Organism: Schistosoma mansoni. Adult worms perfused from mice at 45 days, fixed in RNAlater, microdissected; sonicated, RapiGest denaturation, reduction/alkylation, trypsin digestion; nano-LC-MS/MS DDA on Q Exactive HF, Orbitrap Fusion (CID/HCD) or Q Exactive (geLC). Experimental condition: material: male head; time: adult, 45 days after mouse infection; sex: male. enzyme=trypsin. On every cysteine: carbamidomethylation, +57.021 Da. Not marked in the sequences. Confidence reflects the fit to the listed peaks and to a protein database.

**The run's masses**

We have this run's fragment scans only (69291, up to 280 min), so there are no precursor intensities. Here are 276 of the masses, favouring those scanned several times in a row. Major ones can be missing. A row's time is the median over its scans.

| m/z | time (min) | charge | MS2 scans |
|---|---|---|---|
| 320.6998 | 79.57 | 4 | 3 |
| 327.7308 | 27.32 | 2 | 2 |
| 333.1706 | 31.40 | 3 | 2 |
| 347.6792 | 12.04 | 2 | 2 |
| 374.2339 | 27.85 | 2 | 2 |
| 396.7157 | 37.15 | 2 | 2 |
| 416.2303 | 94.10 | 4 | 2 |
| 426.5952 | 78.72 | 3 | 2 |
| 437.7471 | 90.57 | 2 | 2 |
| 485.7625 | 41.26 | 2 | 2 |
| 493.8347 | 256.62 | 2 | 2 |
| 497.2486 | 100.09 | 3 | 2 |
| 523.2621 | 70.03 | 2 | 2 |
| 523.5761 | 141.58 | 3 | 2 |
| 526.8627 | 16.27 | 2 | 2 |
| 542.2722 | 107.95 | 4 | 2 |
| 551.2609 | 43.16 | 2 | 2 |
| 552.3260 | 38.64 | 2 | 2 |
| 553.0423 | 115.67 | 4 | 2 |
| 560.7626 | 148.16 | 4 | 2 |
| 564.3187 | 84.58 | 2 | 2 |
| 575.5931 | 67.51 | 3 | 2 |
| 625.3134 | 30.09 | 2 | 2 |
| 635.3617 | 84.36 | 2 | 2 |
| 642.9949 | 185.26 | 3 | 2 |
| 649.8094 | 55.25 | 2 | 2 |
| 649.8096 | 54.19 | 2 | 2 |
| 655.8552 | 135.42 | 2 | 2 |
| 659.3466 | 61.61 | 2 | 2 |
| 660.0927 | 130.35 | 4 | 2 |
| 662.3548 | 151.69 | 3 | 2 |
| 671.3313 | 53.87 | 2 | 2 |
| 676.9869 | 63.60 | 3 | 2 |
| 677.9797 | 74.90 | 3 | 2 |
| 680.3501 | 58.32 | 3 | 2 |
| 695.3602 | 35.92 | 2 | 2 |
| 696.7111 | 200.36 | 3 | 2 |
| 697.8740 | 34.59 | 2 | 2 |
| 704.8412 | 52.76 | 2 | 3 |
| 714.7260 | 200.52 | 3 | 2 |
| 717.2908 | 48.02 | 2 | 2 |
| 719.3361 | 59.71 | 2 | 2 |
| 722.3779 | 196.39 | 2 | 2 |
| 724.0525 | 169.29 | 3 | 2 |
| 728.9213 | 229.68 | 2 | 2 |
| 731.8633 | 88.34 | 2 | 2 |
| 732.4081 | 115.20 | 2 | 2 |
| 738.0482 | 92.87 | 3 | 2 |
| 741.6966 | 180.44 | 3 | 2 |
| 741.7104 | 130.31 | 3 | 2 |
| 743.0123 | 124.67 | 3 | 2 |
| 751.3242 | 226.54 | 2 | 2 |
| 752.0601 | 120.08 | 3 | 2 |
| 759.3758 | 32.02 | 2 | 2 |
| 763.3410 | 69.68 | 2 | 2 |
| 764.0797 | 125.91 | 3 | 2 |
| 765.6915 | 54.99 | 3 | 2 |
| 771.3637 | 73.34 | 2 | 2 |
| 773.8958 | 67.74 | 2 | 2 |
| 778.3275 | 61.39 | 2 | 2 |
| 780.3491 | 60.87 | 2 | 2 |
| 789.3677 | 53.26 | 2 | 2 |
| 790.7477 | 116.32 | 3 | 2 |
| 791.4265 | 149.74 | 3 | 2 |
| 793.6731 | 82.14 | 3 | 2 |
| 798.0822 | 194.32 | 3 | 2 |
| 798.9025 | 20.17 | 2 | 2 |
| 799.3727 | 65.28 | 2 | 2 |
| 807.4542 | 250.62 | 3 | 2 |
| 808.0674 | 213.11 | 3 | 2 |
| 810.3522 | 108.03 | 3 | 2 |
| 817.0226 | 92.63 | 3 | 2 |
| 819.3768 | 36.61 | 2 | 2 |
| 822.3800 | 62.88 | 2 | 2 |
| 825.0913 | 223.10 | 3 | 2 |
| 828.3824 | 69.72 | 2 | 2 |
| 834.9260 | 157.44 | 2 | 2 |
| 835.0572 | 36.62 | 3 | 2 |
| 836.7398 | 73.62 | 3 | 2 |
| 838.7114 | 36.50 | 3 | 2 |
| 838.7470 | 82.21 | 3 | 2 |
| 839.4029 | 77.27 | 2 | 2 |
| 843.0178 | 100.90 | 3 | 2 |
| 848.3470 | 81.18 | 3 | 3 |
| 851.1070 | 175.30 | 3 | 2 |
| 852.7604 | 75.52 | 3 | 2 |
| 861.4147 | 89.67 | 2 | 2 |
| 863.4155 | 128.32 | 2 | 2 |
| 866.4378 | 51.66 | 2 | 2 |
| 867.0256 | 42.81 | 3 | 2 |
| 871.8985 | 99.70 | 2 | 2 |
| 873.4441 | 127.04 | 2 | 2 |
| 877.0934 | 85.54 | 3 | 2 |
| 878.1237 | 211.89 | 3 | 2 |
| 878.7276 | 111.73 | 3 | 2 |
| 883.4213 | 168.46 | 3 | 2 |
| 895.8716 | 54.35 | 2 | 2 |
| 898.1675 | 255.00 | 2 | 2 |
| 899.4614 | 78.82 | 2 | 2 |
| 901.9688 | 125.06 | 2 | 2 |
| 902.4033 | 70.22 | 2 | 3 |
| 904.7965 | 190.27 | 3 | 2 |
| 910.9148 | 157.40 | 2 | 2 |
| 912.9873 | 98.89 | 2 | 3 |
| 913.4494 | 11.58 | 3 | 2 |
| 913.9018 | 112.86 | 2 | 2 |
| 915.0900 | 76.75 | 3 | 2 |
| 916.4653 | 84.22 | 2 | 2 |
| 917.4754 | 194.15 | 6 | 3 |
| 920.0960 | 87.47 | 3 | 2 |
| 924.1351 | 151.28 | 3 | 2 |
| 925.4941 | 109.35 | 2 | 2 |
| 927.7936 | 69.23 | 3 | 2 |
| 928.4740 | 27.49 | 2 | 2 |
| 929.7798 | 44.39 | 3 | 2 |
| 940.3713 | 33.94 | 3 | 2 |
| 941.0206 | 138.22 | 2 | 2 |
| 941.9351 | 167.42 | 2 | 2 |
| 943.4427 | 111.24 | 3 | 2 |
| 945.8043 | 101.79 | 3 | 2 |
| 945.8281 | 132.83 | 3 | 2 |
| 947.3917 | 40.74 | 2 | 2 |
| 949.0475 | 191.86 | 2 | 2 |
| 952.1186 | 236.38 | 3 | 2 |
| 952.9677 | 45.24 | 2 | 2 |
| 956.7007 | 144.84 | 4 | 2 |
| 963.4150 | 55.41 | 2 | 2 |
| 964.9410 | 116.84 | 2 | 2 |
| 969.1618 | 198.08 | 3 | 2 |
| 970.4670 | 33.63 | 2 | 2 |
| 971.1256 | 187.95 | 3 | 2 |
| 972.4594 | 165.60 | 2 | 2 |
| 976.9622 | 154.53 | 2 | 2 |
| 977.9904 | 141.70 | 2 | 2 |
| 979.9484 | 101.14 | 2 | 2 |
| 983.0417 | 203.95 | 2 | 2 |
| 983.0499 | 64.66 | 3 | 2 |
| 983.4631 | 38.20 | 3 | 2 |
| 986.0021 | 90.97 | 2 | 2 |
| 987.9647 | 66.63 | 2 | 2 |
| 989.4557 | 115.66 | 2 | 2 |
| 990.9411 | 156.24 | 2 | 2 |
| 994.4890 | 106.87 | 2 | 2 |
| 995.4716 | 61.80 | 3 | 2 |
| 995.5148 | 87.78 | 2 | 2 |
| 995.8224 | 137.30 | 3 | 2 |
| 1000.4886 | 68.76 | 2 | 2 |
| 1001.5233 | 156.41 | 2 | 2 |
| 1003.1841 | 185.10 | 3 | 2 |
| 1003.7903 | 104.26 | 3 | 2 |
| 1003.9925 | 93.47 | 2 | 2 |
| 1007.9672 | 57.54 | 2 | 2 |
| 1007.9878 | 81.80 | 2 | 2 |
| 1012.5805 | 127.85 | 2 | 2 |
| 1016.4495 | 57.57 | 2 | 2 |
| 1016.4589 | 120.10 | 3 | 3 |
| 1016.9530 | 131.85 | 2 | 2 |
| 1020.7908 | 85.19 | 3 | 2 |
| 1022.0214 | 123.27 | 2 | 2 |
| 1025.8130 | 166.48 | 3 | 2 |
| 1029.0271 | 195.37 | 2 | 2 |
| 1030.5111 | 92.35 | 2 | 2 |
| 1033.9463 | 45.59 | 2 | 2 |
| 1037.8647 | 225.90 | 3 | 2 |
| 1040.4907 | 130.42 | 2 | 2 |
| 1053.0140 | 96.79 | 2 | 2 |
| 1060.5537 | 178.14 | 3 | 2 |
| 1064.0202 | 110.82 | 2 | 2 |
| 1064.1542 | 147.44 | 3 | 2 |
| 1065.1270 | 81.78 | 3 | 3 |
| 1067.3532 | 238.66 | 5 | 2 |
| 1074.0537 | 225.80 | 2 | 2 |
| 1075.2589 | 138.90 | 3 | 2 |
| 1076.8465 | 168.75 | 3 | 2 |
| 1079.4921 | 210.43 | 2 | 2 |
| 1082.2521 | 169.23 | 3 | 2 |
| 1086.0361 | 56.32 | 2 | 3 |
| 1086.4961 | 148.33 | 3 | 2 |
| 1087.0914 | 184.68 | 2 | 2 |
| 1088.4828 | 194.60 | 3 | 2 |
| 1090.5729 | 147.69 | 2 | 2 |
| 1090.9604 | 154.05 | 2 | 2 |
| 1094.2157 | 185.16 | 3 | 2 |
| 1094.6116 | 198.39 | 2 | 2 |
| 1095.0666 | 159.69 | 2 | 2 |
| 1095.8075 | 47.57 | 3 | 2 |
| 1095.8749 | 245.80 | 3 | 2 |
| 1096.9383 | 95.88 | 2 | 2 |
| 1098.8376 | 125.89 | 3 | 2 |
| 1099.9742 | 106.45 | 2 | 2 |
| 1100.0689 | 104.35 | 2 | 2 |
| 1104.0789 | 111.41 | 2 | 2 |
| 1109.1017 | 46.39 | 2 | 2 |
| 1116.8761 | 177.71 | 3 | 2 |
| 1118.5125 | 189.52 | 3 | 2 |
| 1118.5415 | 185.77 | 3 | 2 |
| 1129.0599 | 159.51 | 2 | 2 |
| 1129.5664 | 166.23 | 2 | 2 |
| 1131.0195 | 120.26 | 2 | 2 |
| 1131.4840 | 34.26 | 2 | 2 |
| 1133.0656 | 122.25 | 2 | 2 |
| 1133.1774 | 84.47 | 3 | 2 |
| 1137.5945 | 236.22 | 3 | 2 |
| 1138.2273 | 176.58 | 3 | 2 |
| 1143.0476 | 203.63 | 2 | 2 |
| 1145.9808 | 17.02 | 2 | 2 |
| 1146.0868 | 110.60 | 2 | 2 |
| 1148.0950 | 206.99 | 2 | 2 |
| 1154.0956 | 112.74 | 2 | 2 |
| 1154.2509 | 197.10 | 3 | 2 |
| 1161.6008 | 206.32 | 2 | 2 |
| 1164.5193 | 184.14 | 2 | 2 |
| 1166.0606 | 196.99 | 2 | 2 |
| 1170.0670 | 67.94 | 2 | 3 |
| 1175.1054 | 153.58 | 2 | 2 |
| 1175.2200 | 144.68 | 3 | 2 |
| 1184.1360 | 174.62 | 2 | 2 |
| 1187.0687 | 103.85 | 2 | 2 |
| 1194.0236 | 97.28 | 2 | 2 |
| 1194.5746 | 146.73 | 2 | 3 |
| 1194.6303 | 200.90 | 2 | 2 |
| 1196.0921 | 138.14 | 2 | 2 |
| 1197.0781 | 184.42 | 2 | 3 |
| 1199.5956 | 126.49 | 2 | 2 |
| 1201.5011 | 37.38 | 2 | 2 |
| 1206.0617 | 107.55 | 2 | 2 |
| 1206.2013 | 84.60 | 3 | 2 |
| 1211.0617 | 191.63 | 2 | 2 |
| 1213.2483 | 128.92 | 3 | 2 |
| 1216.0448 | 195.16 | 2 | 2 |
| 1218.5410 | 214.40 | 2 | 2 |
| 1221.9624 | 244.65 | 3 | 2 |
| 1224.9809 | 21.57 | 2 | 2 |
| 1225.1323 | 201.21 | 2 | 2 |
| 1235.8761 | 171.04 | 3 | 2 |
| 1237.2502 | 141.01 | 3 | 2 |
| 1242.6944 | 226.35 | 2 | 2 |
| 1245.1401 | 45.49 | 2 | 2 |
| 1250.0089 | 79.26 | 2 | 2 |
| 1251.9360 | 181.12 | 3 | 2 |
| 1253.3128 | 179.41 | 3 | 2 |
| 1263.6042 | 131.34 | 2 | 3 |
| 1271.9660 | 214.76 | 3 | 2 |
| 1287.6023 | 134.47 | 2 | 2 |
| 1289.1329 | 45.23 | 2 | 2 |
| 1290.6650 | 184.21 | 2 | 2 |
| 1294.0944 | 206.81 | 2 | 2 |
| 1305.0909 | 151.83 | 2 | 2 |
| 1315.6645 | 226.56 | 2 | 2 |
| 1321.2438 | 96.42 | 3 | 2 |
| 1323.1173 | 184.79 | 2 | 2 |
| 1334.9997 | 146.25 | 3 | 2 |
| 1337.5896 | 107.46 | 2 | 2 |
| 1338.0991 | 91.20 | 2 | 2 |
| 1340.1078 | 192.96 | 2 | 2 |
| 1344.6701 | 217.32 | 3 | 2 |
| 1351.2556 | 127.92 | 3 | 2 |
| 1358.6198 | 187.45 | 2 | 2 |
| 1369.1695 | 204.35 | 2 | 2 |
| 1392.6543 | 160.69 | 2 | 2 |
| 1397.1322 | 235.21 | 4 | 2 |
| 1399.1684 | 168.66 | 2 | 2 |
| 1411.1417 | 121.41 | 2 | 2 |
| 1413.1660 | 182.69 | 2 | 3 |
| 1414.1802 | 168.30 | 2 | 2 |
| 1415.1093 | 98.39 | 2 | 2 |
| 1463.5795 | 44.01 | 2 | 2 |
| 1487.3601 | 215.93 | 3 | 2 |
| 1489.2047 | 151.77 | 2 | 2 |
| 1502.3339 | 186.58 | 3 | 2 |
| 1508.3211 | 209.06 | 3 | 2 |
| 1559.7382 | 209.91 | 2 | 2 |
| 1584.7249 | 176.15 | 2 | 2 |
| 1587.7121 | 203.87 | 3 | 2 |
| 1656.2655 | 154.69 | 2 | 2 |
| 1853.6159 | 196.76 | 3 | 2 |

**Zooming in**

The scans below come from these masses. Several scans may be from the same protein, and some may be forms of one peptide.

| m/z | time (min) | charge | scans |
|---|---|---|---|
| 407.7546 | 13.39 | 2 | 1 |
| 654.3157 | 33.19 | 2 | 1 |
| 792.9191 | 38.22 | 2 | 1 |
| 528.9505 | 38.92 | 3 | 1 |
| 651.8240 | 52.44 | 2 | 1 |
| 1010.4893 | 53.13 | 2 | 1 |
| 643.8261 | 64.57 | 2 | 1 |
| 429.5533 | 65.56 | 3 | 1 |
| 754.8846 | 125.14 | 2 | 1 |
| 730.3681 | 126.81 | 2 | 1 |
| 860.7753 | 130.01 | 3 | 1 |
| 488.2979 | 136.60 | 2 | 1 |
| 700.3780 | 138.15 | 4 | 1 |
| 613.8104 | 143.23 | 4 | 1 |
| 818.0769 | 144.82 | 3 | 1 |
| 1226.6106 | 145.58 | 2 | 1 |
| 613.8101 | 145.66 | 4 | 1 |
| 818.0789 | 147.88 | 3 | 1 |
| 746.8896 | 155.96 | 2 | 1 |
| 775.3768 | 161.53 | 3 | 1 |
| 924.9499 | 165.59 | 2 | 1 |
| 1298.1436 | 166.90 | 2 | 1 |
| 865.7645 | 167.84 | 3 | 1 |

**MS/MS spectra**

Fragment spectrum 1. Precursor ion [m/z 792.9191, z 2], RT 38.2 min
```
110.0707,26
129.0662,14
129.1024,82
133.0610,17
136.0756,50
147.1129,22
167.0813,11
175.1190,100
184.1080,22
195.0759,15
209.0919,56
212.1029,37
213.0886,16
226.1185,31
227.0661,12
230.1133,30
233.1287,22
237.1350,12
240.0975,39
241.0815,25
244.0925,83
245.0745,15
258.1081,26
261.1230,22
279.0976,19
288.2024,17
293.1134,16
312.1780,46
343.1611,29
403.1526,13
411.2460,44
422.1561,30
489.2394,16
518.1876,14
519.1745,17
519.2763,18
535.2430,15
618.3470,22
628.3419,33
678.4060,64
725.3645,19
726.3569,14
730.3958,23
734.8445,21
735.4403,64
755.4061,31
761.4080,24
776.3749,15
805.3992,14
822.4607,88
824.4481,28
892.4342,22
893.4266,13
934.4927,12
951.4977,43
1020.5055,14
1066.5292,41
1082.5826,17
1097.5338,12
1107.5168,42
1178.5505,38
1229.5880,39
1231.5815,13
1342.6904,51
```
Peak annotations: [(147.1129, "y(1)"), (519.2763, "y(5)"), (618.3470, "y(6)"), (755.4061, "y(7)"), (1082.5826, "y(10)"), (1342.6904, "y(12)"), (129.1024, "y(1)-H2O"), (226.1185, "b(2)-NH3"), (110.0707, "immonium H"), (136.0756, "immonium Y")]
Possible sequences:
  NKPYVEVHVGSEVK (prob. 90%)

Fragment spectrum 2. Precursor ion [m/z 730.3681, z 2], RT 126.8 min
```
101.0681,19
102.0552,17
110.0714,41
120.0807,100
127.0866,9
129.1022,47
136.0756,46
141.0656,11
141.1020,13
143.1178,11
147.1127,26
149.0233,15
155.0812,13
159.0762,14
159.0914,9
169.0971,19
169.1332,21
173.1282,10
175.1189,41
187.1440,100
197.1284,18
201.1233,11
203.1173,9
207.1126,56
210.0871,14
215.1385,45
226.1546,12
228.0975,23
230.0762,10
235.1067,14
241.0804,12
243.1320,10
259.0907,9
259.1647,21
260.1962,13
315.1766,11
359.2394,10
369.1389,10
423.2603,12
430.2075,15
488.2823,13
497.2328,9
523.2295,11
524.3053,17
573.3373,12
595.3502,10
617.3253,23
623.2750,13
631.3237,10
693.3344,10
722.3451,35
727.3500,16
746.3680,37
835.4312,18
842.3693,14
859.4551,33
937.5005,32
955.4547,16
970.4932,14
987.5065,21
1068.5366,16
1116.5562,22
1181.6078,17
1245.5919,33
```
Peak annotations: [(175.1189, "y(1)"), (359.2394, "y(3)"), (488.2823, "y(4)"), (617.3253, "y(5)"), (746.3680, "y(6)"), (859.4551, "y(7)"), (987.5065, "y(8)"), (1116.5562, "y(9)"), (1245.5919, "y(10)"), (215.1385, "b(2)"), (970.4932, "y(8)-NH3"), (197.1284, "b(2)-H2O"), (187.1440, "a(2)"), (102.0552, "immonium E")]
Possible sequences:
  TLEEQLEEEIAR (prob. 99%)

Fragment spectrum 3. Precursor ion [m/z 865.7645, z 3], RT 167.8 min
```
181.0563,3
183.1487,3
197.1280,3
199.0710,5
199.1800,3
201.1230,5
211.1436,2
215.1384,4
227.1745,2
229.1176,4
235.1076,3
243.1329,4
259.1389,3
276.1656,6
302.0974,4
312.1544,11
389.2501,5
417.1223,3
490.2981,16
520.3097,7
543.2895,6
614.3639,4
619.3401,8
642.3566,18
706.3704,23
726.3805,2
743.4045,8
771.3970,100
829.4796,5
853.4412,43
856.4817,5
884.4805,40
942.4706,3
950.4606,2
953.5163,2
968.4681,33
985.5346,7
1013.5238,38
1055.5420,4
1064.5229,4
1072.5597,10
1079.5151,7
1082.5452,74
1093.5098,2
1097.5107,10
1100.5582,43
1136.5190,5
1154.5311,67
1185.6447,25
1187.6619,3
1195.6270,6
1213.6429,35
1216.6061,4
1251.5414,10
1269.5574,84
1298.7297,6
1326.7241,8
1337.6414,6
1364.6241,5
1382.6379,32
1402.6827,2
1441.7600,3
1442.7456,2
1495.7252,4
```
Peak annotations: [(276.1656, "y(2)"), (389.2501, "y(3)"), (490.2981, "y(4)"), (619.3401, "y(5)"), (706.3704, "y(6)"), (853.4412, "y(7)"), (968.4681, "y(8)"), (1097.5107, "y(9)"), (1154.5311, "y(10)"), (1269.5574, "y(11)"), (1382.6379, "y(12)"), (1495.7252, "y(13)"), (543.2895, "b(5)"), (642.3566, "b(6)"), (771.3970, "b(7)"), (884.4805, "b(8)"), (1013.5238, "b(9)"), (1100.5582, "b(10)"), (1213.6429, "b(11)"), (1326.7241, "b(12)"), (1441.7600, "b(13)"), (259.1389, "y(2)-NH3"), (950.4606, "y(8)-H2O"), (1136.5190, "y(10)-H2O"), (1251.5414, "y(11)-H2O"), (1364.6241, "y(12)-H2O"), (1082.5452, "b(10)-H2O"), (1195.6270, "b(11)-H2O"), (614.3639, "a(6)"), (743.4045, "a(7)"), (856.4817, "a(8)"), (985.5346, "a(9)"), (1072.5597, "a(10)"), (1185.6447, "a(11)"), (1298.7297, "a(12)"), (197.1280, "internal TL-H2O"), (199.1800, "internal LI-CO"), (201.1230, "internal TV"), (215.1384, "internal TL"), (227.1745, "internal LI"), (229.1176, "internal VE"), (235.1076, "internal FS"), (243.1329, "internal EI"), (302.0974, "internal DGE"), (417.1223, "internal DGED")]
Possible sequences:
  RPSTTVEIESLIDGEDFSETLTR (prob. 99%)

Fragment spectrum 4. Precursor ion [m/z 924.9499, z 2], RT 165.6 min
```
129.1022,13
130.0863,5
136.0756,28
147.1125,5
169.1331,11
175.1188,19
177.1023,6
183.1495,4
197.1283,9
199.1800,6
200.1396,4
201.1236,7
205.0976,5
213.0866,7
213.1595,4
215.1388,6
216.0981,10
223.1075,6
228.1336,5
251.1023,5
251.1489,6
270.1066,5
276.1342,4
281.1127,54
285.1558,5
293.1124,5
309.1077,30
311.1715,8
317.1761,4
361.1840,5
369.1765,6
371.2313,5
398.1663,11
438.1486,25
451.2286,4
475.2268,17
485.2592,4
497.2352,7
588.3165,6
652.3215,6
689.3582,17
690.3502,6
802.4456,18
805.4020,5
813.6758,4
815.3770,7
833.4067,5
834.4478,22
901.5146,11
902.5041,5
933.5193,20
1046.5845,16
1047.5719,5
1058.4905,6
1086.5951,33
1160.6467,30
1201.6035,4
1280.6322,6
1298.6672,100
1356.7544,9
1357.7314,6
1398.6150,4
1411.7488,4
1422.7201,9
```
Peak annotations: no assignments
Possible sequences: none found

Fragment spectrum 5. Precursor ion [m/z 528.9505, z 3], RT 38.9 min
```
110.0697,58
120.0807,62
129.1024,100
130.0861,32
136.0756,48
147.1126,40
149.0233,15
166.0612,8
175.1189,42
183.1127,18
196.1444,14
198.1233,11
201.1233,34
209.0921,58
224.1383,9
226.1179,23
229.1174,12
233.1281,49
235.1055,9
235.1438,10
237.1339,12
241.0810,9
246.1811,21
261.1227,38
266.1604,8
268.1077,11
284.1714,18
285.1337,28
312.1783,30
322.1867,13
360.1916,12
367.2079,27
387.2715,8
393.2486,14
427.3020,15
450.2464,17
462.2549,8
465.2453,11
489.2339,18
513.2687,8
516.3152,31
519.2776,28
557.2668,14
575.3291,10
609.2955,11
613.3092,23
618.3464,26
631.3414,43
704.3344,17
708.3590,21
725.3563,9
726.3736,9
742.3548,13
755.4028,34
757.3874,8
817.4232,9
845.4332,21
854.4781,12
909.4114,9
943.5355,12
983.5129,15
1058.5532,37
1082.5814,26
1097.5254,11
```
The same neutral mass as scan 1, in a different charge state. Shared peaks include that scan's y(1), y(5), y(6), y(7) and y(10).
Peak annotations: [(147.1126, "y(1)"), (246.1811, "y(2)"), (462.2549, "y(4)"), (519.2776, "y(5)"), (618.3464, "y(6)"), (755.4028, "y(7)"), (854.4781, "y(8)"), (983.5129, "y(9)"), (1082.5814, "y(10)"), (129.1024, "y(1)-H2O"), (130.0861, "y(1)-NH3"), (226.1179, "b(2)-NH3"), (322.1867, "b(3)-H2O"), (360.1916, "internal PYV"), (465.2453, "internal VEVH"), (489.2339, "internal PYVE"), (725.3563, "internal PYVEVH"), (110.0697, "immonium H"), (136.0756, "immonium Y")]
Possible sequences:
  NKPYVEVHVGSEVK (prob. 99%)

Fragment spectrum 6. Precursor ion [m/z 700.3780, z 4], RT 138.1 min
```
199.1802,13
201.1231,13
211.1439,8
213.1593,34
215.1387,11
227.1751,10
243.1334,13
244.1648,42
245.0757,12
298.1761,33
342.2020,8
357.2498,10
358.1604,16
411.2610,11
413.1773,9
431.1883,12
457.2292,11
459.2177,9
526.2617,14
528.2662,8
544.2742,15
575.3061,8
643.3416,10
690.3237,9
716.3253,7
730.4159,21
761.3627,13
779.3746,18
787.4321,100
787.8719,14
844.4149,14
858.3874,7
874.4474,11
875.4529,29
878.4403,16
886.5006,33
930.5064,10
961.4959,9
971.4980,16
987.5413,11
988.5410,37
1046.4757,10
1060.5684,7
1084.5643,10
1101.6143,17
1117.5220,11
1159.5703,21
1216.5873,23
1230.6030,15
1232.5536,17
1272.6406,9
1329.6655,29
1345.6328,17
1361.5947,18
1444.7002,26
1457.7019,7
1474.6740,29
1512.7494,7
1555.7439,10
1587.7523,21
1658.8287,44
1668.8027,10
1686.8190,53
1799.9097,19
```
Peak annotations: [(244.1648, "y(2)"), (357.2498, "y(3)"), (730.4159, "y(7)"), (787.4321, "y(8)"), (886.5006, "y(9)"), (213.1593, "b(2)"), (342.2020, "b(3)"), (457.2292, "b(4)"), (528.2662, "b(5)"), (716.3253, "b(7)"), (844.4149, "b(8)"), (1216.5873, "b(11)"), (1329.6655, "b(12)"), (1444.7002, "b(13)"), (1686.8190, "b(15)"), (1799.9097, "b(16)"), (1555.7439, "b(14)-H2O"), (1668.8027, "b(15)-H2O"), (1658.8287, "a(15)"), (199.1802, "internal II-CO"), (211.1439, "internal IP"), (215.1387, "internal LE-CO"), (227.1751, "internal II"), (243.1334, "internal LE"), (245.0757, "internal ED"), (358.1604, "internal LED")]
Possible sequences:
  VLEDAGMKKEDIDEIILVGGSTQIPK (prob. 99%)
Probably co-isolated: SPLIILADADIEK [z=2] - b(3) 298.1761, b(4) 411.2610, y(5) 575.3061, y(7) 761.3627, y(8) 874.4474, y(9) 987.5413

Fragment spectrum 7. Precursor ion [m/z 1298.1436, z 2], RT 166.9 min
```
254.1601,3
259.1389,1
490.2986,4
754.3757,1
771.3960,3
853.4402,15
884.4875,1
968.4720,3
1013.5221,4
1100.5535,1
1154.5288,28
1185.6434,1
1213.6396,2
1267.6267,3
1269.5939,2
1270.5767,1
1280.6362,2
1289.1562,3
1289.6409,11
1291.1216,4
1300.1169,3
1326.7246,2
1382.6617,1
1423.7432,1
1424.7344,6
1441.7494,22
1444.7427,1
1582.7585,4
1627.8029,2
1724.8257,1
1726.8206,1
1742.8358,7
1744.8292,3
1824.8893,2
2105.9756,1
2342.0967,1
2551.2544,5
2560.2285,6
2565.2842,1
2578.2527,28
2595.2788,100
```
Same neutral mass as scan 3, in a different charge state. Recurring here: that scan's b(10), b(11), b(12), b(13), y(4), y(7), y(8) and y(10).
Peak annotations: [(490.2986, "y(4)"), (853.4402, "y(7)"), (968.4720, "y(8)"), (1154.5288, "y(10)"), (1582.7585, "y(14)"), (1824.8893, "y(16)"), (2342.0967, "y(21)"), (254.1601, "b(2)"), (771.3960, "b(7)"), (884.4875, "b(8)"), (1013.5221, "b(9)"), (1100.5535, "b(10)"), (1213.6396, "b(11)"), (1326.7246, "b(12)"), (1441.7494, "b(13)"), (1627.8029, "b(15)"), (1742.8358, "b(16)"), (2105.9756, "b(19)"), (259.1389, "y(2)-NH3"), (754.3757, "b(7)-NH3"), (1423.7432, "b(13)-H2O"), (1424.7344, "b(13)-NH3"), (1724.8257, "b(16)-H2O"), (1185.6434, "a(11)"), (1289.6409, "prec-NH3++"), (2595.2788, "prec")]
Possible sequences:
  RPSTTVEIESLIDGEDFSETLTR (prob. 99%)

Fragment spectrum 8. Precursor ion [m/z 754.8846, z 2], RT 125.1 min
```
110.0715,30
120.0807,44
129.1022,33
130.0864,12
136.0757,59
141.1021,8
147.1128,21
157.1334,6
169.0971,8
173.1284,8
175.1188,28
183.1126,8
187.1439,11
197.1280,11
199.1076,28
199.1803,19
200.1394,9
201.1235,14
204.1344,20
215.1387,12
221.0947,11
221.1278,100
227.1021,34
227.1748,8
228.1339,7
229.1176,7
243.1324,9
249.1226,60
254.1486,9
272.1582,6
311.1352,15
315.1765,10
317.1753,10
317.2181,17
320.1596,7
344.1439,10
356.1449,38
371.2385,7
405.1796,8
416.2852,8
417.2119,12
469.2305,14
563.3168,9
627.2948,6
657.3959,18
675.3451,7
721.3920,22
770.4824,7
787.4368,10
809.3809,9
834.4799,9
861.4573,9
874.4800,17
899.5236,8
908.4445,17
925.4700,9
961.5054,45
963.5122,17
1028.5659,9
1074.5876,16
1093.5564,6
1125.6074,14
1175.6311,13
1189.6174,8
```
Peak annotations: [(147.1128, "y(1)"), (204.1344, "y(2)"), (317.2181, "y(3)"), (416.2852, "y(4)"), (563.3168, "y(5)"), (721.3920, "y(7)"), (834.4799, "y(8)"), (963.5122, "y(9)"), (1189.6174, "y(11)"), (249.1226, "b(2)"), (320.1596, "b(3)"), (417.2119, "b(4)"), (129.1022, "y(1)-H2O"), (130.0864, "y(1)-NH3"), (657.3959, "y(7)-CH4SO"), (899.5236, "y(9)-CH4SO"), (1028.5659, "y(10)-CH4SO"), (1125.6074, "y(11)-CH4SO"), (221.1278, "a(2)"), (254.1486, "internal ISA-H2O"), (272.1582, "internal ISA"), (356.1449, "internal PEE"), (405.1796, "internal SAM[Oxidation]V"), (469.2305, "internal PEEI"), (627.2948, "internal PEEISA"), (120.0807, "immonium F")]
Possible sequences:
  TFAPEEISAM[Oxidation]VLGK (prob. 99%)

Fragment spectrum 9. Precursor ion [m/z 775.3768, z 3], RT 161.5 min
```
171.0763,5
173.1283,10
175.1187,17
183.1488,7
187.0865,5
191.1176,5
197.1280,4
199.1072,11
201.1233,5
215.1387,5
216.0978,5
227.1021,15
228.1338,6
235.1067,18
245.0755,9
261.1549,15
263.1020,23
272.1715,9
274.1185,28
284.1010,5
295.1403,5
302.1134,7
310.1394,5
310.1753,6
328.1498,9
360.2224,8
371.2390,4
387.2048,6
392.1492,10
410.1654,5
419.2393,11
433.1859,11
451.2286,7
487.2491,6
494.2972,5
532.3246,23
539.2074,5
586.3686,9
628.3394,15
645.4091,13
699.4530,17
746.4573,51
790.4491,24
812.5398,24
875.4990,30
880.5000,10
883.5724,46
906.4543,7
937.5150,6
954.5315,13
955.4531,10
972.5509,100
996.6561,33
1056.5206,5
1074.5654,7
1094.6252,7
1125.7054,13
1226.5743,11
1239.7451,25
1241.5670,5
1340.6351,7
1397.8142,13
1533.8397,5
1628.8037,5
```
Peak annotations: [(261.1549, "y(2)"), (360.2224, "y(3)"), (790.4491, "y(7)"), (937.5150, "y(8)"), (1074.5654, "y(9)"), (263.1020, "b(2)"), (392.1492, "b(3)"), (1628.8037, "y(14)-NH3"), (235.1067, "a(2)")]
Possible sequences:
  FDESTVQNDITHFPFSVVNK (prob. 90%)

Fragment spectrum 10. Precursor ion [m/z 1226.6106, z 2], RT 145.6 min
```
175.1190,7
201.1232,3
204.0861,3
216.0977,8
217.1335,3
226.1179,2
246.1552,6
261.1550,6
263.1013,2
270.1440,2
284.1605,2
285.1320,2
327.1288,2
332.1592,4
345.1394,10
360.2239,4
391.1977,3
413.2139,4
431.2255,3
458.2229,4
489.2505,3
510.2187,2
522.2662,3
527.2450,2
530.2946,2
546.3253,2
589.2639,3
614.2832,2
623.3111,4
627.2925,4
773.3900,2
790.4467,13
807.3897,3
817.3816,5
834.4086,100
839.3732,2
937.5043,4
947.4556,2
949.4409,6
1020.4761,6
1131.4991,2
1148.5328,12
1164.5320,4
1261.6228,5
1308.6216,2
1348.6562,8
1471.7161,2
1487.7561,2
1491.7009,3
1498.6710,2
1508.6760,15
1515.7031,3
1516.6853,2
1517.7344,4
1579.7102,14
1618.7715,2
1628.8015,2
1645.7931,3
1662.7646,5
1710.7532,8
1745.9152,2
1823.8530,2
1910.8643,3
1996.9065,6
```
Against scan 9, this peptide measures about 128.10 Da heavier. Recurring here: scan 9's y(2), y(3), y(7) and y(8). Shifted by that mass: scan 9's b(2) to 391.1977 (b(3) here).
Peak annotations: [(261.1550, "y(2)"), (360.2239, "y(3)"), (546.3253, "y(5)"), (790.4467, "y(7)"), (937.5043, "y(8)"), (391.1977, "b(3)"), (807.3897, "b(7)"), (1164.5320, "b(10)"), (1515.7031, "b(13)"), (1662.7646, "b(14)"), (1628.8015, "y(14)-NH3"), (589.2639, "b(5)-H2O"), (1498.6710, "b(13)-NH3")]
Possible sequences:
  KFDESTVQNDITHFPFSVVNK (prob. 90%)

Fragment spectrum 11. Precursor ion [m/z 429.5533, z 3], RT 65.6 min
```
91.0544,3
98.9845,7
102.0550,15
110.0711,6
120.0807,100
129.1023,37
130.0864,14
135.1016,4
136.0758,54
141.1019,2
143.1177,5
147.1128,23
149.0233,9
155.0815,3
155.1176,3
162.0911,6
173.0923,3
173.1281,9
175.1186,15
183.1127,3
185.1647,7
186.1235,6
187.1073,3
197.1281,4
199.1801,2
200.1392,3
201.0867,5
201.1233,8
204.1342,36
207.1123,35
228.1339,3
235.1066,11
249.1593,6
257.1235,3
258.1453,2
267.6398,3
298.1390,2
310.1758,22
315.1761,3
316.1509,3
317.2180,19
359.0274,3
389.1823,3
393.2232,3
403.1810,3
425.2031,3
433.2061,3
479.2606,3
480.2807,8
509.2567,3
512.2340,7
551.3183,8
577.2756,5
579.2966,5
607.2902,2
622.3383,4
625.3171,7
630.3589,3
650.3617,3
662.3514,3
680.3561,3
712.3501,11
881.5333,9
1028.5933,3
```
Peak annotations: [(147.1128, "y(1)"), (204.1342, "y(2)"), (317.2180, "y(3)"), (480.2807, "y(4)"), (551.3183, "y(5)"), (680.3561, "y(6)"), (389.1823, "b(3)"), (607.2902, "b(5)"), (129.1023, "y(1)-H2O"), (130.0864, "y(1)-NH3"), (186.1235, "y(2)-H2O"), (187.1073, "y(2)-NH3"), (662.3514, "y(6)-H2O"), (579.2966, "a(5)"), (173.0923, "internal AE-CO"), (201.0867, "internal AE"), (207.1123, "internal AY-CO"), (235.1066, "internal AY"), (258.1453, "internal KE"), (102.0550, "immonium E"), (120.0807, "immonium F"), (136.0758, "immonium Y")]
Possible sequences:
  MKEFAEAYLGK (prob. 99%)

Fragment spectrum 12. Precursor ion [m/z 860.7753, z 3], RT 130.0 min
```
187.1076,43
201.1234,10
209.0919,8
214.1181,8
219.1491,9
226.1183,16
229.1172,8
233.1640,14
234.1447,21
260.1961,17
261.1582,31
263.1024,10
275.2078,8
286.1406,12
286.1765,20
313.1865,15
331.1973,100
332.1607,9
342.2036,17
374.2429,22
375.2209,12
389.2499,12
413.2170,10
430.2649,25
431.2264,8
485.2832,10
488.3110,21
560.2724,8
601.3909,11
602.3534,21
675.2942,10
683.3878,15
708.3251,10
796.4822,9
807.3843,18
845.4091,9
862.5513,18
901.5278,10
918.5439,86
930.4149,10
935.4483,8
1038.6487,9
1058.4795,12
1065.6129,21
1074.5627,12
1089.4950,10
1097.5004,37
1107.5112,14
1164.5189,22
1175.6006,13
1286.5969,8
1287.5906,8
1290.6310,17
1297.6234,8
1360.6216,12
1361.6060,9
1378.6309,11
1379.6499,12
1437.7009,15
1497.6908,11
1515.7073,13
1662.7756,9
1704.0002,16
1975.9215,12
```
Relative to scan 10, this peptide measures about 128.10 Da heavier. The peaks in common include that scan's b(7), b(10), b(13) and b(14). Shifted by that mass: scan 10's y(2) to 389.2499 (y(3) here), y(3) to 488.3110 (y(4) here), y(7) to 918.5439 (y(8) here), y(8) to 1065.6129 (y(9) here).
Peak annotations: [(275.2078, "y(2)"), (389.2499, "y(3)"), (488.3110, "y(4)"), (918.5439, "y(8)"), (1065.6129, "y(9)"), (708.3251, "b(6)"), (807.3843, "b(7)"), (935.4483, "b(8)"), (1164.5189, "b(10)"), (1378.6309, "b(12)"), (1515.7073, "b(13)"), (1662.7756, "b(14)"), (901.5278, "y(8)-NH3"), (1360.6216, "b(12)-H2O"), (1361.6060, "b(12)-NH3"), (1497.6908, "b(13)-H2O"), (1975.9215, "b(17)-H2O"), (286.1765, "internal SVV"), (313.1865, "internal VVN"), (332.1607, "internal PFS"), (431.2264, "internal PFSV")]
Possible sequences:
  KFDESTVQNDITHFPFSVVNKK (prob. 90%)

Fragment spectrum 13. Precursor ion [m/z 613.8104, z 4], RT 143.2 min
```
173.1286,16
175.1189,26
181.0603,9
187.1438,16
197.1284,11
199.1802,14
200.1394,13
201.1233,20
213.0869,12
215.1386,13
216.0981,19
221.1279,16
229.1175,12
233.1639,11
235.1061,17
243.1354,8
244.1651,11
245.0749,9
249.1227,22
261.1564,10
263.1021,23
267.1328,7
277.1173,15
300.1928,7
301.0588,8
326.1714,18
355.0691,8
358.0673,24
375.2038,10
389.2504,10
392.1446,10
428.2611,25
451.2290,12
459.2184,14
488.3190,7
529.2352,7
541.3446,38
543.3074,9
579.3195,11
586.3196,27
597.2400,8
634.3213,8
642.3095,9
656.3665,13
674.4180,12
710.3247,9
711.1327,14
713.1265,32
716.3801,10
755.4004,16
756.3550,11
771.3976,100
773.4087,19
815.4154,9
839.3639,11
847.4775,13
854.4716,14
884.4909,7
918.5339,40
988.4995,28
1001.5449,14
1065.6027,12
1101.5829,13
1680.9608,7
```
Relative to scan 12, this peptide measures about 128.09 Da lighter. Shared peaks include that scan's y(3), y(4), y(8) and y(9).
Peak annotations: [(389.2504, "y(3)"), (488.3190, "y(4)"), (674.4180, "y(6)"), (918.5339, "y(8)"), (1065.6027, "y(9)"), (263.1021, "b(2)"), (392.1446, "b(3)"), (235.1061, "a(2)")]
Possible sequences:
  FDESTVQNDITHFPFSVVNKK (prob. 90%)

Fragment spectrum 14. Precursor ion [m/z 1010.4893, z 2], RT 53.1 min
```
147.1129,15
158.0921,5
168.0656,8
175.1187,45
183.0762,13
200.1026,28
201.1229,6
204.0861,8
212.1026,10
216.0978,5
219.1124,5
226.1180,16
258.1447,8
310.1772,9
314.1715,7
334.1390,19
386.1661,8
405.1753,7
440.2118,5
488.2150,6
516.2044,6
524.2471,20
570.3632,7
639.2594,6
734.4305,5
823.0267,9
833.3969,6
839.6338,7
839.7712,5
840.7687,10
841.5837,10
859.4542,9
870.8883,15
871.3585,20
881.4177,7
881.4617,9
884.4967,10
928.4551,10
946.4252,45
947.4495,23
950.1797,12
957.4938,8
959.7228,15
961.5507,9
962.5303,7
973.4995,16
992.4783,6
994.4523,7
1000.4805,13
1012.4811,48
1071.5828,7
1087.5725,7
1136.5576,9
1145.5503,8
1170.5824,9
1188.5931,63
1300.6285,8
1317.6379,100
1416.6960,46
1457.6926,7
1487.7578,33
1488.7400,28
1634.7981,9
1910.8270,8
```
Peak annotations: [(175.1187, "y(1)"), (859.4542, "y(7)"), (973.4995, "y(8)"), (1188.5931, "y(10)"), (1317.6379, "y(11)"), (1416.6960, "y(12)"), (1487.7578, "y(13)"), (1634.7981, "y(14)"), (200.1026, "b(2)"), (386.1661, "b(4)"), (158.0921, "y(1)-NH3"), (1170.5824, "y(10)-H2O"), (1300.6285, "y(11)-NH3"), (183.0762, "b(2)-NH3"), (516.2044, "b(5)-NH3"), (216.0978, "internal SQ"), (219.1124, "internal FA"), (314.1715, "internal EAI"), (334.1390, "internal ADF"), (405.1753, "internal ADFA")]
Possible sequences:
  AQADFAVESQNKNEEAIR (prob. 99%)

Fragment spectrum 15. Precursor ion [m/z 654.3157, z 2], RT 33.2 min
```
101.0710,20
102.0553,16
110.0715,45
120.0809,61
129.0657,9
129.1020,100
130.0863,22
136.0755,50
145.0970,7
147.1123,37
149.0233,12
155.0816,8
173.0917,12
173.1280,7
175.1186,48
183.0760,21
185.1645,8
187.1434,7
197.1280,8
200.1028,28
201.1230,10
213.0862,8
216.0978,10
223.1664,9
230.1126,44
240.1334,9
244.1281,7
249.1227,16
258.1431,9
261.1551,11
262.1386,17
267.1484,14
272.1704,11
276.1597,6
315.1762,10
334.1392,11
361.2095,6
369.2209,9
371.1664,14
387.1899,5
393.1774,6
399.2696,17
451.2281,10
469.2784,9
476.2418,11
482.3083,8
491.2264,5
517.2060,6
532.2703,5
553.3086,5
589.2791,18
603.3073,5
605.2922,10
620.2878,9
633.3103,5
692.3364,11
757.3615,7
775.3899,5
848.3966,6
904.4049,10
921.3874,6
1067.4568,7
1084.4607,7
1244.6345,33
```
Compared with scan 14, the neutral mass is about 712.35 Da lighter. Shared peaks include that scan's b(2). Shifted by that mass: scan 14's y(7) to 147.1123 (y(1) here), y(8) to 261.1551 (y(2) here), y(10) to 476.2418 (y(4) here), y(11) to 605.2922 (y(5) here).
Peak annotations: [(147.1123, "y(1)"), (261.1551, "y(2)"), (476.2418, "y(4)"), (605.2922, "y(5)"), (775.3899, "y(7)"), (200.1028, "b(2)"), (129.1020, "y(1)-H2O"), (130.0863, "y(1)-NH3"), (244.1281, "y(2)-NH3"), (183.0760, "b(2)-NH3"), (334.1392, "internal ADF"), (101.0710, "immonium Q"), (102.0553, "immonium E"), (120.0809, "immonium F")]
Possible sequences:
  AQADFAVESQNK (prob. 99%)

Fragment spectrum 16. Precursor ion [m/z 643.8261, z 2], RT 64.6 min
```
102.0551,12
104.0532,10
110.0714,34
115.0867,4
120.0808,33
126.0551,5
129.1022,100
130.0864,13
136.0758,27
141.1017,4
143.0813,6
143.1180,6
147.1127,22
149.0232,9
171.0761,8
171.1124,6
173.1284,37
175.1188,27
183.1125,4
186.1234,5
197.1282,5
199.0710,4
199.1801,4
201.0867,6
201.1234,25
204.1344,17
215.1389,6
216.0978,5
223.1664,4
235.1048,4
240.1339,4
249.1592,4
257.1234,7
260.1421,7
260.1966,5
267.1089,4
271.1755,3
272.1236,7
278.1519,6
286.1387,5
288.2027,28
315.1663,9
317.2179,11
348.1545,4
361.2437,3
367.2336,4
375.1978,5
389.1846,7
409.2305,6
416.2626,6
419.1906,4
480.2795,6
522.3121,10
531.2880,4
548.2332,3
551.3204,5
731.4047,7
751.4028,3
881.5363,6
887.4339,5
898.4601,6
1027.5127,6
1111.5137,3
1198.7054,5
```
Same neutral mass as scan 11, at another charge. Shared peaks include scan 11's b(3), y(1), y(2), y(3), y(4) and y(5).
Peak annotations: [(147.1127, "y(1)"), (204.1344, "y(2)"), (317.2179, "y(3)"), (480.2795, "y(4)"), (551.3204, "y(5)"), (751.4028, "y(7)"), (898.4601, "y(8)"), (1027.5127, "y(9)"), (260.1421, "b(2)"), (389.1846, "b(3)"), (129.1022, "y(1)-H2O"), (130.0864, "y(1)-NH3"), (186.1234, "y(2)-H2O"), (272.1236, "internal AEA"), (348.1545, "internal EFA"), (419.1906, "internal FAEA"), (102.0551, "immonium E"), (104.0532, "immonium M"), (120.0808, "immonium F"), (136.0758, "immonium Y")]
Possible sequences:
  MKEFAEAYLGK (prob. 99%)

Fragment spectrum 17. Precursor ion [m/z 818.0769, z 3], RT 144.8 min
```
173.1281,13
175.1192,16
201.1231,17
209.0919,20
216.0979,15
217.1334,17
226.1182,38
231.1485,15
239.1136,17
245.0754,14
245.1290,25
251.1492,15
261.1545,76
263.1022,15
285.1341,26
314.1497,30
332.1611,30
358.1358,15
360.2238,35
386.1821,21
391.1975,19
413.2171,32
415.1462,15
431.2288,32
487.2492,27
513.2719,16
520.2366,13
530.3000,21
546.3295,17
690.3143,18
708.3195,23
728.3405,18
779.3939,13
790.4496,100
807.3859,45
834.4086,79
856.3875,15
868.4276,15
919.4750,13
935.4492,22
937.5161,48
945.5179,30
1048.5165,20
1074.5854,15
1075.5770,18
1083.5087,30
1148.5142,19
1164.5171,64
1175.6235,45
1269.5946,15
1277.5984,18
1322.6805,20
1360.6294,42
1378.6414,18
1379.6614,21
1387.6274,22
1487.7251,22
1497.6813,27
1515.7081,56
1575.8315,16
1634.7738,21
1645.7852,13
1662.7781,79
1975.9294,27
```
Same neutral mass as scan 10, in a different charge state. Shared peaks include scan 10's b(10), b(13), b(14), y(2), y(3), y(5), y(7) and y(8).
Peak annotations: [(261.1545, "y(2)"), (360.2238, "y(3)"), (546.3295, "y(5)"), (790.4496, "y(7)"), (937.5161, "y(8)"), (1074.5854, "y(9)"), (1175.6235, "y(10)"), (391.1975, "b(3)"), (520.2366, "b(4)"), (708.3195, "b(6)"), (807.3859, "b(7)"), (935.4492, "b(8)"), (1164.5171, "b(10)"), (1277.5984, "b(11)"), (1378.6414, "b(12)"), (1515.7081, "b(13)"), (1662.7781, "b(14)"), (690.3143, "b(6)-H2O"), (1360.6294, "b(12)-H2O"), (1497.6813, "b(13)-H2O"), (1975.9294, "b(17)-H2O"), (779.3939, "a(7)"), (1634.7738, "a(14)"), (173.1281, "internal TV-CO"), (201.1231, "internal TV"), (217.1334, "internal FP-CO"), (239.1136, "internal TH"), (245.0754, "internal DE"), (245.1290, "internal FP"), (263.1022, "internal FD"), (285.1341, "internal HF"), (314.1497, "internal PFS-H2O"), (332.1611, "internal PFS"), (358.1358, "internal QND"), (386.1821, "internal THF"), (431.2288, "internal PFSV"), (530.3000, "internal PFSVV")]
Possible sequences:
  KFDESTVQNDITHFPFSVVNK (prob. 99%)

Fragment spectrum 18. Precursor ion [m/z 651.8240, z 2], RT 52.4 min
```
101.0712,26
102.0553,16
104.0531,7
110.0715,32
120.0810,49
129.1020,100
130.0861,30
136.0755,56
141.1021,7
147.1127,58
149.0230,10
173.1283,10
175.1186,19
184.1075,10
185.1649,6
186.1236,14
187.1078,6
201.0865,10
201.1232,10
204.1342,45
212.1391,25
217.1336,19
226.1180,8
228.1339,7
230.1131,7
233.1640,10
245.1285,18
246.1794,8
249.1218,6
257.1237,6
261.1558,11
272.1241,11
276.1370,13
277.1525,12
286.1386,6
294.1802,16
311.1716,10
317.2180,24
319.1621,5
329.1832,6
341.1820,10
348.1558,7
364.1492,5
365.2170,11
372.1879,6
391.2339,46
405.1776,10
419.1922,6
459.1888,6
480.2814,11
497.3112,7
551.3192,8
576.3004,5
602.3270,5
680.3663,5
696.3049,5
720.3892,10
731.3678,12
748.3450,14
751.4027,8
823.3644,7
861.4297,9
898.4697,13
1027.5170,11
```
Compared with scan 11, this peptide measures about 16.00 Da heavier. The peaks in common include that scan's y(1), y(2), y(3), y(4), y(5) and y(6). Shifted by that mass: scan 11's b(3) to 405.1776.
Peak annotations: [(147.1127, "y(1)"), (204.1342, "y(2)"), (317.2180, "y(3)"), (480.2814, "y(4)"), (551.3192, "y(5)"), (680.3663, "y(6)"), (751.4027, "y(7)"), (898.4697, "y(8)"), (1027.5170, "y(9)"), (276.1370, "b(2)"), (405.1776, "b(3)"), (823.3644, "b(7)"), (129.1020, "y(1)-H2O"), (130.0861, "y(1)-NH3"), (186.1236, "y(2)-H2O"), (187.1078, "y(2)-NH3"), (212.1391, "b(2)-CH4SO"), (341.1820, "b(3)-CH4SO"), (272.1241, "internal AEA"), (348.1558, "internal EFA"), (364.1492, "internal EAY"), (419.1922, "internal FAEA"), (102.0553, "immonium E"), (104.0531, "immonium M"), (120.0810, "immonium F"), (136.0755, "immonium Y")]
Possible sequences:
  M[Oxidation]KEFAEAYLGK (prob. 99%)

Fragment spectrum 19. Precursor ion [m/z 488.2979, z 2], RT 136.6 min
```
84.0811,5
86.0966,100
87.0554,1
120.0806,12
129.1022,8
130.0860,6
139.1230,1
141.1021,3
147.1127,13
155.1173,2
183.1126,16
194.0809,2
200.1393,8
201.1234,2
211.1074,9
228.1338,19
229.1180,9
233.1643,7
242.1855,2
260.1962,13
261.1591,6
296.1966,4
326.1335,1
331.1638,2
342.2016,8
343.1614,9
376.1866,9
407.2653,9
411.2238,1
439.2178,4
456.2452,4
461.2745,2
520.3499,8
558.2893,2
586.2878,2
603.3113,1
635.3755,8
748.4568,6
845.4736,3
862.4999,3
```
Peak annotations: [(147.1127, "y(1)"), (260.1962, "y(2)"), (407.2653, "y(3)"), (520.3499, "y(4)"), (635.3755, "y(5)"), (748.4568, "y(6)"), (862.4999, "y(7)"), (228.1338, "b(2)"), (456.2452, "b(4)"), (129.1022, "y(1)-H2O"), (130.0860, "y(1)-NH3"), (242.1855, "y(2)-H2O"), (845.4736, "y(7)-NH3"), (211.1074, "b(2)-NH3"), (439.2178, "b(4)-NH3"), (200.1393, "a(2)"), (201.1234, "internal ID-CO"), (229.1180, "internal ID"), (233.1643, "internal LF-CO"), (261.1591, "internal LF"), (342.2016, "internal IDL"), (343.1614, "internal NID"), (376.1866, "internal DLF"), (84.0811, "immonium K-NH3"), (86.0966, "immonium L/I"), (87.0554, "immonium N"), (120.0806, "immonium F")]
Possible sequences:
  LNIDLFLK (prob. 99%)

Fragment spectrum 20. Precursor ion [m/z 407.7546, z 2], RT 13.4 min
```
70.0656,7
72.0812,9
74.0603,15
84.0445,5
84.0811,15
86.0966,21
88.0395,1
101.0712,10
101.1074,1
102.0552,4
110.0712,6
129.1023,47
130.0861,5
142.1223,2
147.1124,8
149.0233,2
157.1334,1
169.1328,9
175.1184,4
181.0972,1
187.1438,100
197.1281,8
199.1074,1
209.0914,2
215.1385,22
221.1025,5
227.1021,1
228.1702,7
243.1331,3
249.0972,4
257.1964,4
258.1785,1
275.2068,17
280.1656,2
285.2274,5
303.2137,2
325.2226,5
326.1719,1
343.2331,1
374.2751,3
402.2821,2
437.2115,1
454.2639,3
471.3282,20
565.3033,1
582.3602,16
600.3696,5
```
Peak annotations: [(147.1124, "y(1)"), (275.2068, "y(2)"), (374.2751, "y(3)"), (471.3282, "y(4)"), (600.3696, "y(5)"), (215.1385, "b(2)"), (129.1023, "y(1)-H2O"), (130.0861, "y(1)-NH3"), (257.1964, "y(2)-H2O"), (258.1785, "y(2)-NH3"), (582.3602, "y(5)-H2O"), (197.1281, "b(2)-H2O"), (326.1719, "b(3)-H2O"), (74.0603, "a(1)"), (187.1438, "a(2)"), (199.1074, "internal EP-CO"), (209.0914, "internal EP-H2O"), (227.1021, "internal EP"), (228.1702, "internal VK"), (243.1331, "internal LE"), (325.2226, "internal PVK"), (454.2639, "internal EPVK"), (70.0656, "immonium P"), (72.0812, "immonium V"), (84.0445, "immonium E-H2O"), (84.0811, "immonium K-NH3"), (86.0966, "immonium L/I"), (101.1074, "immonium K"), (102.0552, "immonium E")]
Possible sequences:
  TLEPVKK (prob. 99%)

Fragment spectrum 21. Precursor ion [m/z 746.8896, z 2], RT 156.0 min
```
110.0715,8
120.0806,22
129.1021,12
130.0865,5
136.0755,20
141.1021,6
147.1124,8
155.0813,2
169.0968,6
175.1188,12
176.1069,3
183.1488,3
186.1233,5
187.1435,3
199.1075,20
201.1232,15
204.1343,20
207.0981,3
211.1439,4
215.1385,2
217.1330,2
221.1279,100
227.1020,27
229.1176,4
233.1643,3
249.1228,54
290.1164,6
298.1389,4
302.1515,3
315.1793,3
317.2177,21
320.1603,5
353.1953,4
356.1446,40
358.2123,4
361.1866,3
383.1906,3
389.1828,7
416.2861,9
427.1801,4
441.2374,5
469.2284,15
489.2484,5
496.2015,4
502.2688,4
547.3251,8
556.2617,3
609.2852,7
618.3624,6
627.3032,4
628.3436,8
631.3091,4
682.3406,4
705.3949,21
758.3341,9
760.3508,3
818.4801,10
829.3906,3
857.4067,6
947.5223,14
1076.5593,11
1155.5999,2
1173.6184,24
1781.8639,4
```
Relative to scan 8, this peptide measures about 15.99 Da lighter. The peaks in common include that scan's b(2), b(3), y(1), y(2), y(3) and y(4). Moved by the same mass: scan 8's y(5) to 547.3251, y(7) to 705.3949, y(8) to 818.4801, y(9) to 947.5223, y(11) to 1173.6184.
Peak annotations: [(147.1124, "y(1)"), (204.1343, "y(2)"), (317.2177, "y(3)"), (416.2861, "y(4)"), (547.3251, "y(5)"), (618.3624, "y(6)"), (705.3949, "y(7)"), (818.4801, "y(8)"), (947.5223, "y(9)"), (1076.5593, "y(10)"), (1173.6184, "y(11)"), (249.1228, "b(2)"), (320.1603, "b(3)"), (129.1021, "y(1)-H2O"), (130.0865, "y(1)-NH3"), (186.1233, "y(2)-H2O"), (1155.5999, "y(11)-H2O"), (302.1515, "b(3)-H2O"), (857.4067, "b(8)-H2O"), (221.1279, "a(2)"), (141.1021, "internal AP-CO"), (169.0968, "internal AP"), (199.1075, "internal PE-CO"), (201.1232, "internal IS"), (227.1020, "internal PE"), (290.1164, "internal SAM"), (298.1389, "internal APE"), (356.1446, "internal PEE"), (389.1828, "internal SAMV"), (427.1801, "internal APEE"), (469.2284, "internal PEEI"), (556.2617, "internal PEEIS"), (120.0806, "immonium F")]
Possible sequences:
  TFAPEEISAMVLGK (prob. 99%)

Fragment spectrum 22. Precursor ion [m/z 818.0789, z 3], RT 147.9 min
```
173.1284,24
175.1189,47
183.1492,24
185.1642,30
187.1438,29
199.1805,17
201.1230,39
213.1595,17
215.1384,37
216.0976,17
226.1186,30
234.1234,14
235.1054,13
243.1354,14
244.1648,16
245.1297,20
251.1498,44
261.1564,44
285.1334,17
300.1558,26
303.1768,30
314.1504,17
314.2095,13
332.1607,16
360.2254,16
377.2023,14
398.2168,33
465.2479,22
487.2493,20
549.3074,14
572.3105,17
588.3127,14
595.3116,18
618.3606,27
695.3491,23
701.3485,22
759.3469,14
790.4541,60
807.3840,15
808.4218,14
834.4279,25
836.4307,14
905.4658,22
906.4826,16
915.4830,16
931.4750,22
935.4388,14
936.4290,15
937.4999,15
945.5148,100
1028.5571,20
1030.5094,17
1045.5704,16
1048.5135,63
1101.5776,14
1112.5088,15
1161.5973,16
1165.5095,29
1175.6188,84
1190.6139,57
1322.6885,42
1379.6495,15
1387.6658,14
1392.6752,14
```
The same precursor as scan 17, but 3 min later. The peaks in common include that scan's b(7), b(8), y(2), y(3), y(7), y(8) and y(10).
Peak annotations: [(261.1564, "y(2)"), (360.2254, "y(3)"), (790.4541, "y(7)"), (937.4999, "y(8)"), (1175.6188, "y(10)"), (588.3127, "y(10)++"), (807.3840, "b(7)"), (935.4388, "b(8)")]
Possible sequences:
  KFDESTVQNDITHFPFSVVNK (prob. 90%)

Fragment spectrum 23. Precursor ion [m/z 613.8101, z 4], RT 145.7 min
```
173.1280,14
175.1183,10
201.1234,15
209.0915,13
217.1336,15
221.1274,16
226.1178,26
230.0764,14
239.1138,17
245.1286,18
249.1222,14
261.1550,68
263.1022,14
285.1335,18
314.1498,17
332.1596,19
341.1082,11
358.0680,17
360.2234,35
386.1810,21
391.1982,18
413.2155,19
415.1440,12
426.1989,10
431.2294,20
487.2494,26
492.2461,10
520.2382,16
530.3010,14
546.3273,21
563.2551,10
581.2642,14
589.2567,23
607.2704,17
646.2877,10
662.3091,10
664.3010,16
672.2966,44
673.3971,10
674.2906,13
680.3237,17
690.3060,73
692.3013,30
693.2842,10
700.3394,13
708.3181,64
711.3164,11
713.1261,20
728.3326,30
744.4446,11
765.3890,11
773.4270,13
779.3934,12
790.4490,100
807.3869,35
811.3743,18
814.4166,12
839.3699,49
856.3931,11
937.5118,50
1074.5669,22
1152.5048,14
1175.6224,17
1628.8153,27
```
Same neutral mass as scan 17, in a different charge state. Shared peaks include that scan's b(7), y(2), y(3), y(5), y(7), y(8), y(9) and y(10).
Peak annotations: [(261.1550, "y(2)"), (360.2234, "y(3)"), (546.3273, "y(5)"), (790.4490, "y(7)"), (937.5118, "y(8)"), (1074.5669, "y(9)"), (1175.6224, "y(10)"), (391.1982, "b(3)"), (520.2382, "b(4)"), (607.2704, "b(5)"), (708.3181, "b(6)"), (807.3869, "b(7)"), (1628.8153, "y(14)-NH3"), (814.4166, "y(14)-H2O++"), (589.2567, "b(5)-H2O"), (690.3060, "b(6)-H2O"), (492.2461, "a(4)"), (680.3237, "a(6)"), (779.3934, "a(7)"), (173.1280, "internal TV-CO"), (201.1234, "internal TV"), (217.1336, "internal FP-CO"), (230.0764, "internal ND"), (239.1138, "internal TH"), (245.1286, "internal FP"), (263.1022, "internal FD"), (285.1335, "internal HF"), (314.1498, "internal PFS-H2O"), (332.1596, "internal PFS"), (386.1810, "internal THF"), (431.2294, "internal PFSV")]
Possible sequences:
  KFDESTVQNDITHFPFSVVNK (prob. 99%)

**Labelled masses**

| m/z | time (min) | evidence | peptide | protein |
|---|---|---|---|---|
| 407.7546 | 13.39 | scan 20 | TLEPVKK | Putative heat shock protein 70 (Hsp70) (G4V910) |
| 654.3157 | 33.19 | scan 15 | AQADFAVESQNK | Synapse-associated protein, putative (G4M0F8) |
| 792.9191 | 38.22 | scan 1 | NKPYVEVHVGSEVK | Putative heat shock protein 70 (Hsp70) (G4V910) |
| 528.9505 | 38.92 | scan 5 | NKPYVEVHVGSEVK | Putative heat shock protein 70 (Hsp70) (G4V910) |
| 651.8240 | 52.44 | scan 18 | M[Oxidation]KEFAEAYLGK | Putative heat shock protein 70 (Hsp70) (G4V910) |
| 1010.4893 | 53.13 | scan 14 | AQADFAVESQNKNEEAIR | Synapse-associated protein, putative (G4M0F8) |
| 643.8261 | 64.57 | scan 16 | MKEFAEAYLGK | Putative heat shock protein 70 (Hsp70) (G4V910) |
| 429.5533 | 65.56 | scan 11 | MKEFAEAYLGK | Putative heat shock protein 70 (Hsp70) (G4V910) |
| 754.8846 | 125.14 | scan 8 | TFAPEEISAM[Oxidation]VLGK | Putative heat shock protein 70 (Hsp70) (G4V910) |
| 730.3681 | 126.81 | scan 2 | TLEEQLEEEIAR | Synapse-associated protein, putative (G4M0F8) |
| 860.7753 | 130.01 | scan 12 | KFDESTVQNDITHFPFSVVNKK | Putative heat shock protein 70 (Hsp70) (G4V910) |
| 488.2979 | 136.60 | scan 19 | LNIDLFLK | Putative heat shock protein 70 (Hsp70) (G4V910) |
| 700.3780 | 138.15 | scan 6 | VLEDAGMKKEDIDEIILVGGSTQIPK | Putative heat shock protein 70 (Hsp70) (G4V910) |
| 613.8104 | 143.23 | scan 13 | FDESTVQNDITHFPFSVVNKK | Putative heat shock protein 70 (Hsp70) (G4V910) |
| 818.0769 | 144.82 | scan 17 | KFDESTVQNDITHFPFSVVNK | Putative heat shock protein 70 (Hsp70) (G4V910) |
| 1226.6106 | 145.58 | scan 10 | KFDESTVQNDITHFPFSVVNK | Putative heat shock protein 70 (Hsp70) (G4V910) |
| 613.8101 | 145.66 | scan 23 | KFDESTVQNDITHFPFSVVNK | Putative heat shock protein 70 (Hsp70) (G4V910) |
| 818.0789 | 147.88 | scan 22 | KFDESTVQNDITHFPFSVVNK | Putative heat shock protein 70 (Hsp70) (G4V910) |
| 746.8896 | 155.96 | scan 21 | TFAPEEISAMVLGK | Putative heat shock protein 70 (Hsp70) (G4V910) |
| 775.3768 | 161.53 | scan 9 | FDESTVQNDITHFPFSVVNK | Putative heat shock protein 70 (Hsp70) (G4V910) |
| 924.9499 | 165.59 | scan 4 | unassigned | - |
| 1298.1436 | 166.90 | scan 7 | RPSTTVEIESLIDGEDFSETLTR | Putative heat shock protein 70 (Hsp70) (G4V910) |
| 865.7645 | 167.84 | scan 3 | RPSTTVEIESLIDGEDFSETLTR | Putative heat shock protein 70 (Hsp70) (G4V910) |

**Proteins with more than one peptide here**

- Scans 1, 3, 5, 6, 7, 8, 9, 10, 11, 12, 13, 16, 17, 18, 19, 20, 21, 22 and 23: 11 peptides of Putative heat shock protein 70 (Hsp70) (G4V910). These scans cover residues 99-159, 298-320 and 326-366 of its 648 residues.
- Scans 2, 14 and 15: 3 peptides of Synapse-associated protein, putative (G4M0F8). These scans cover residues 79-96 and 320-331 of its 396 residues.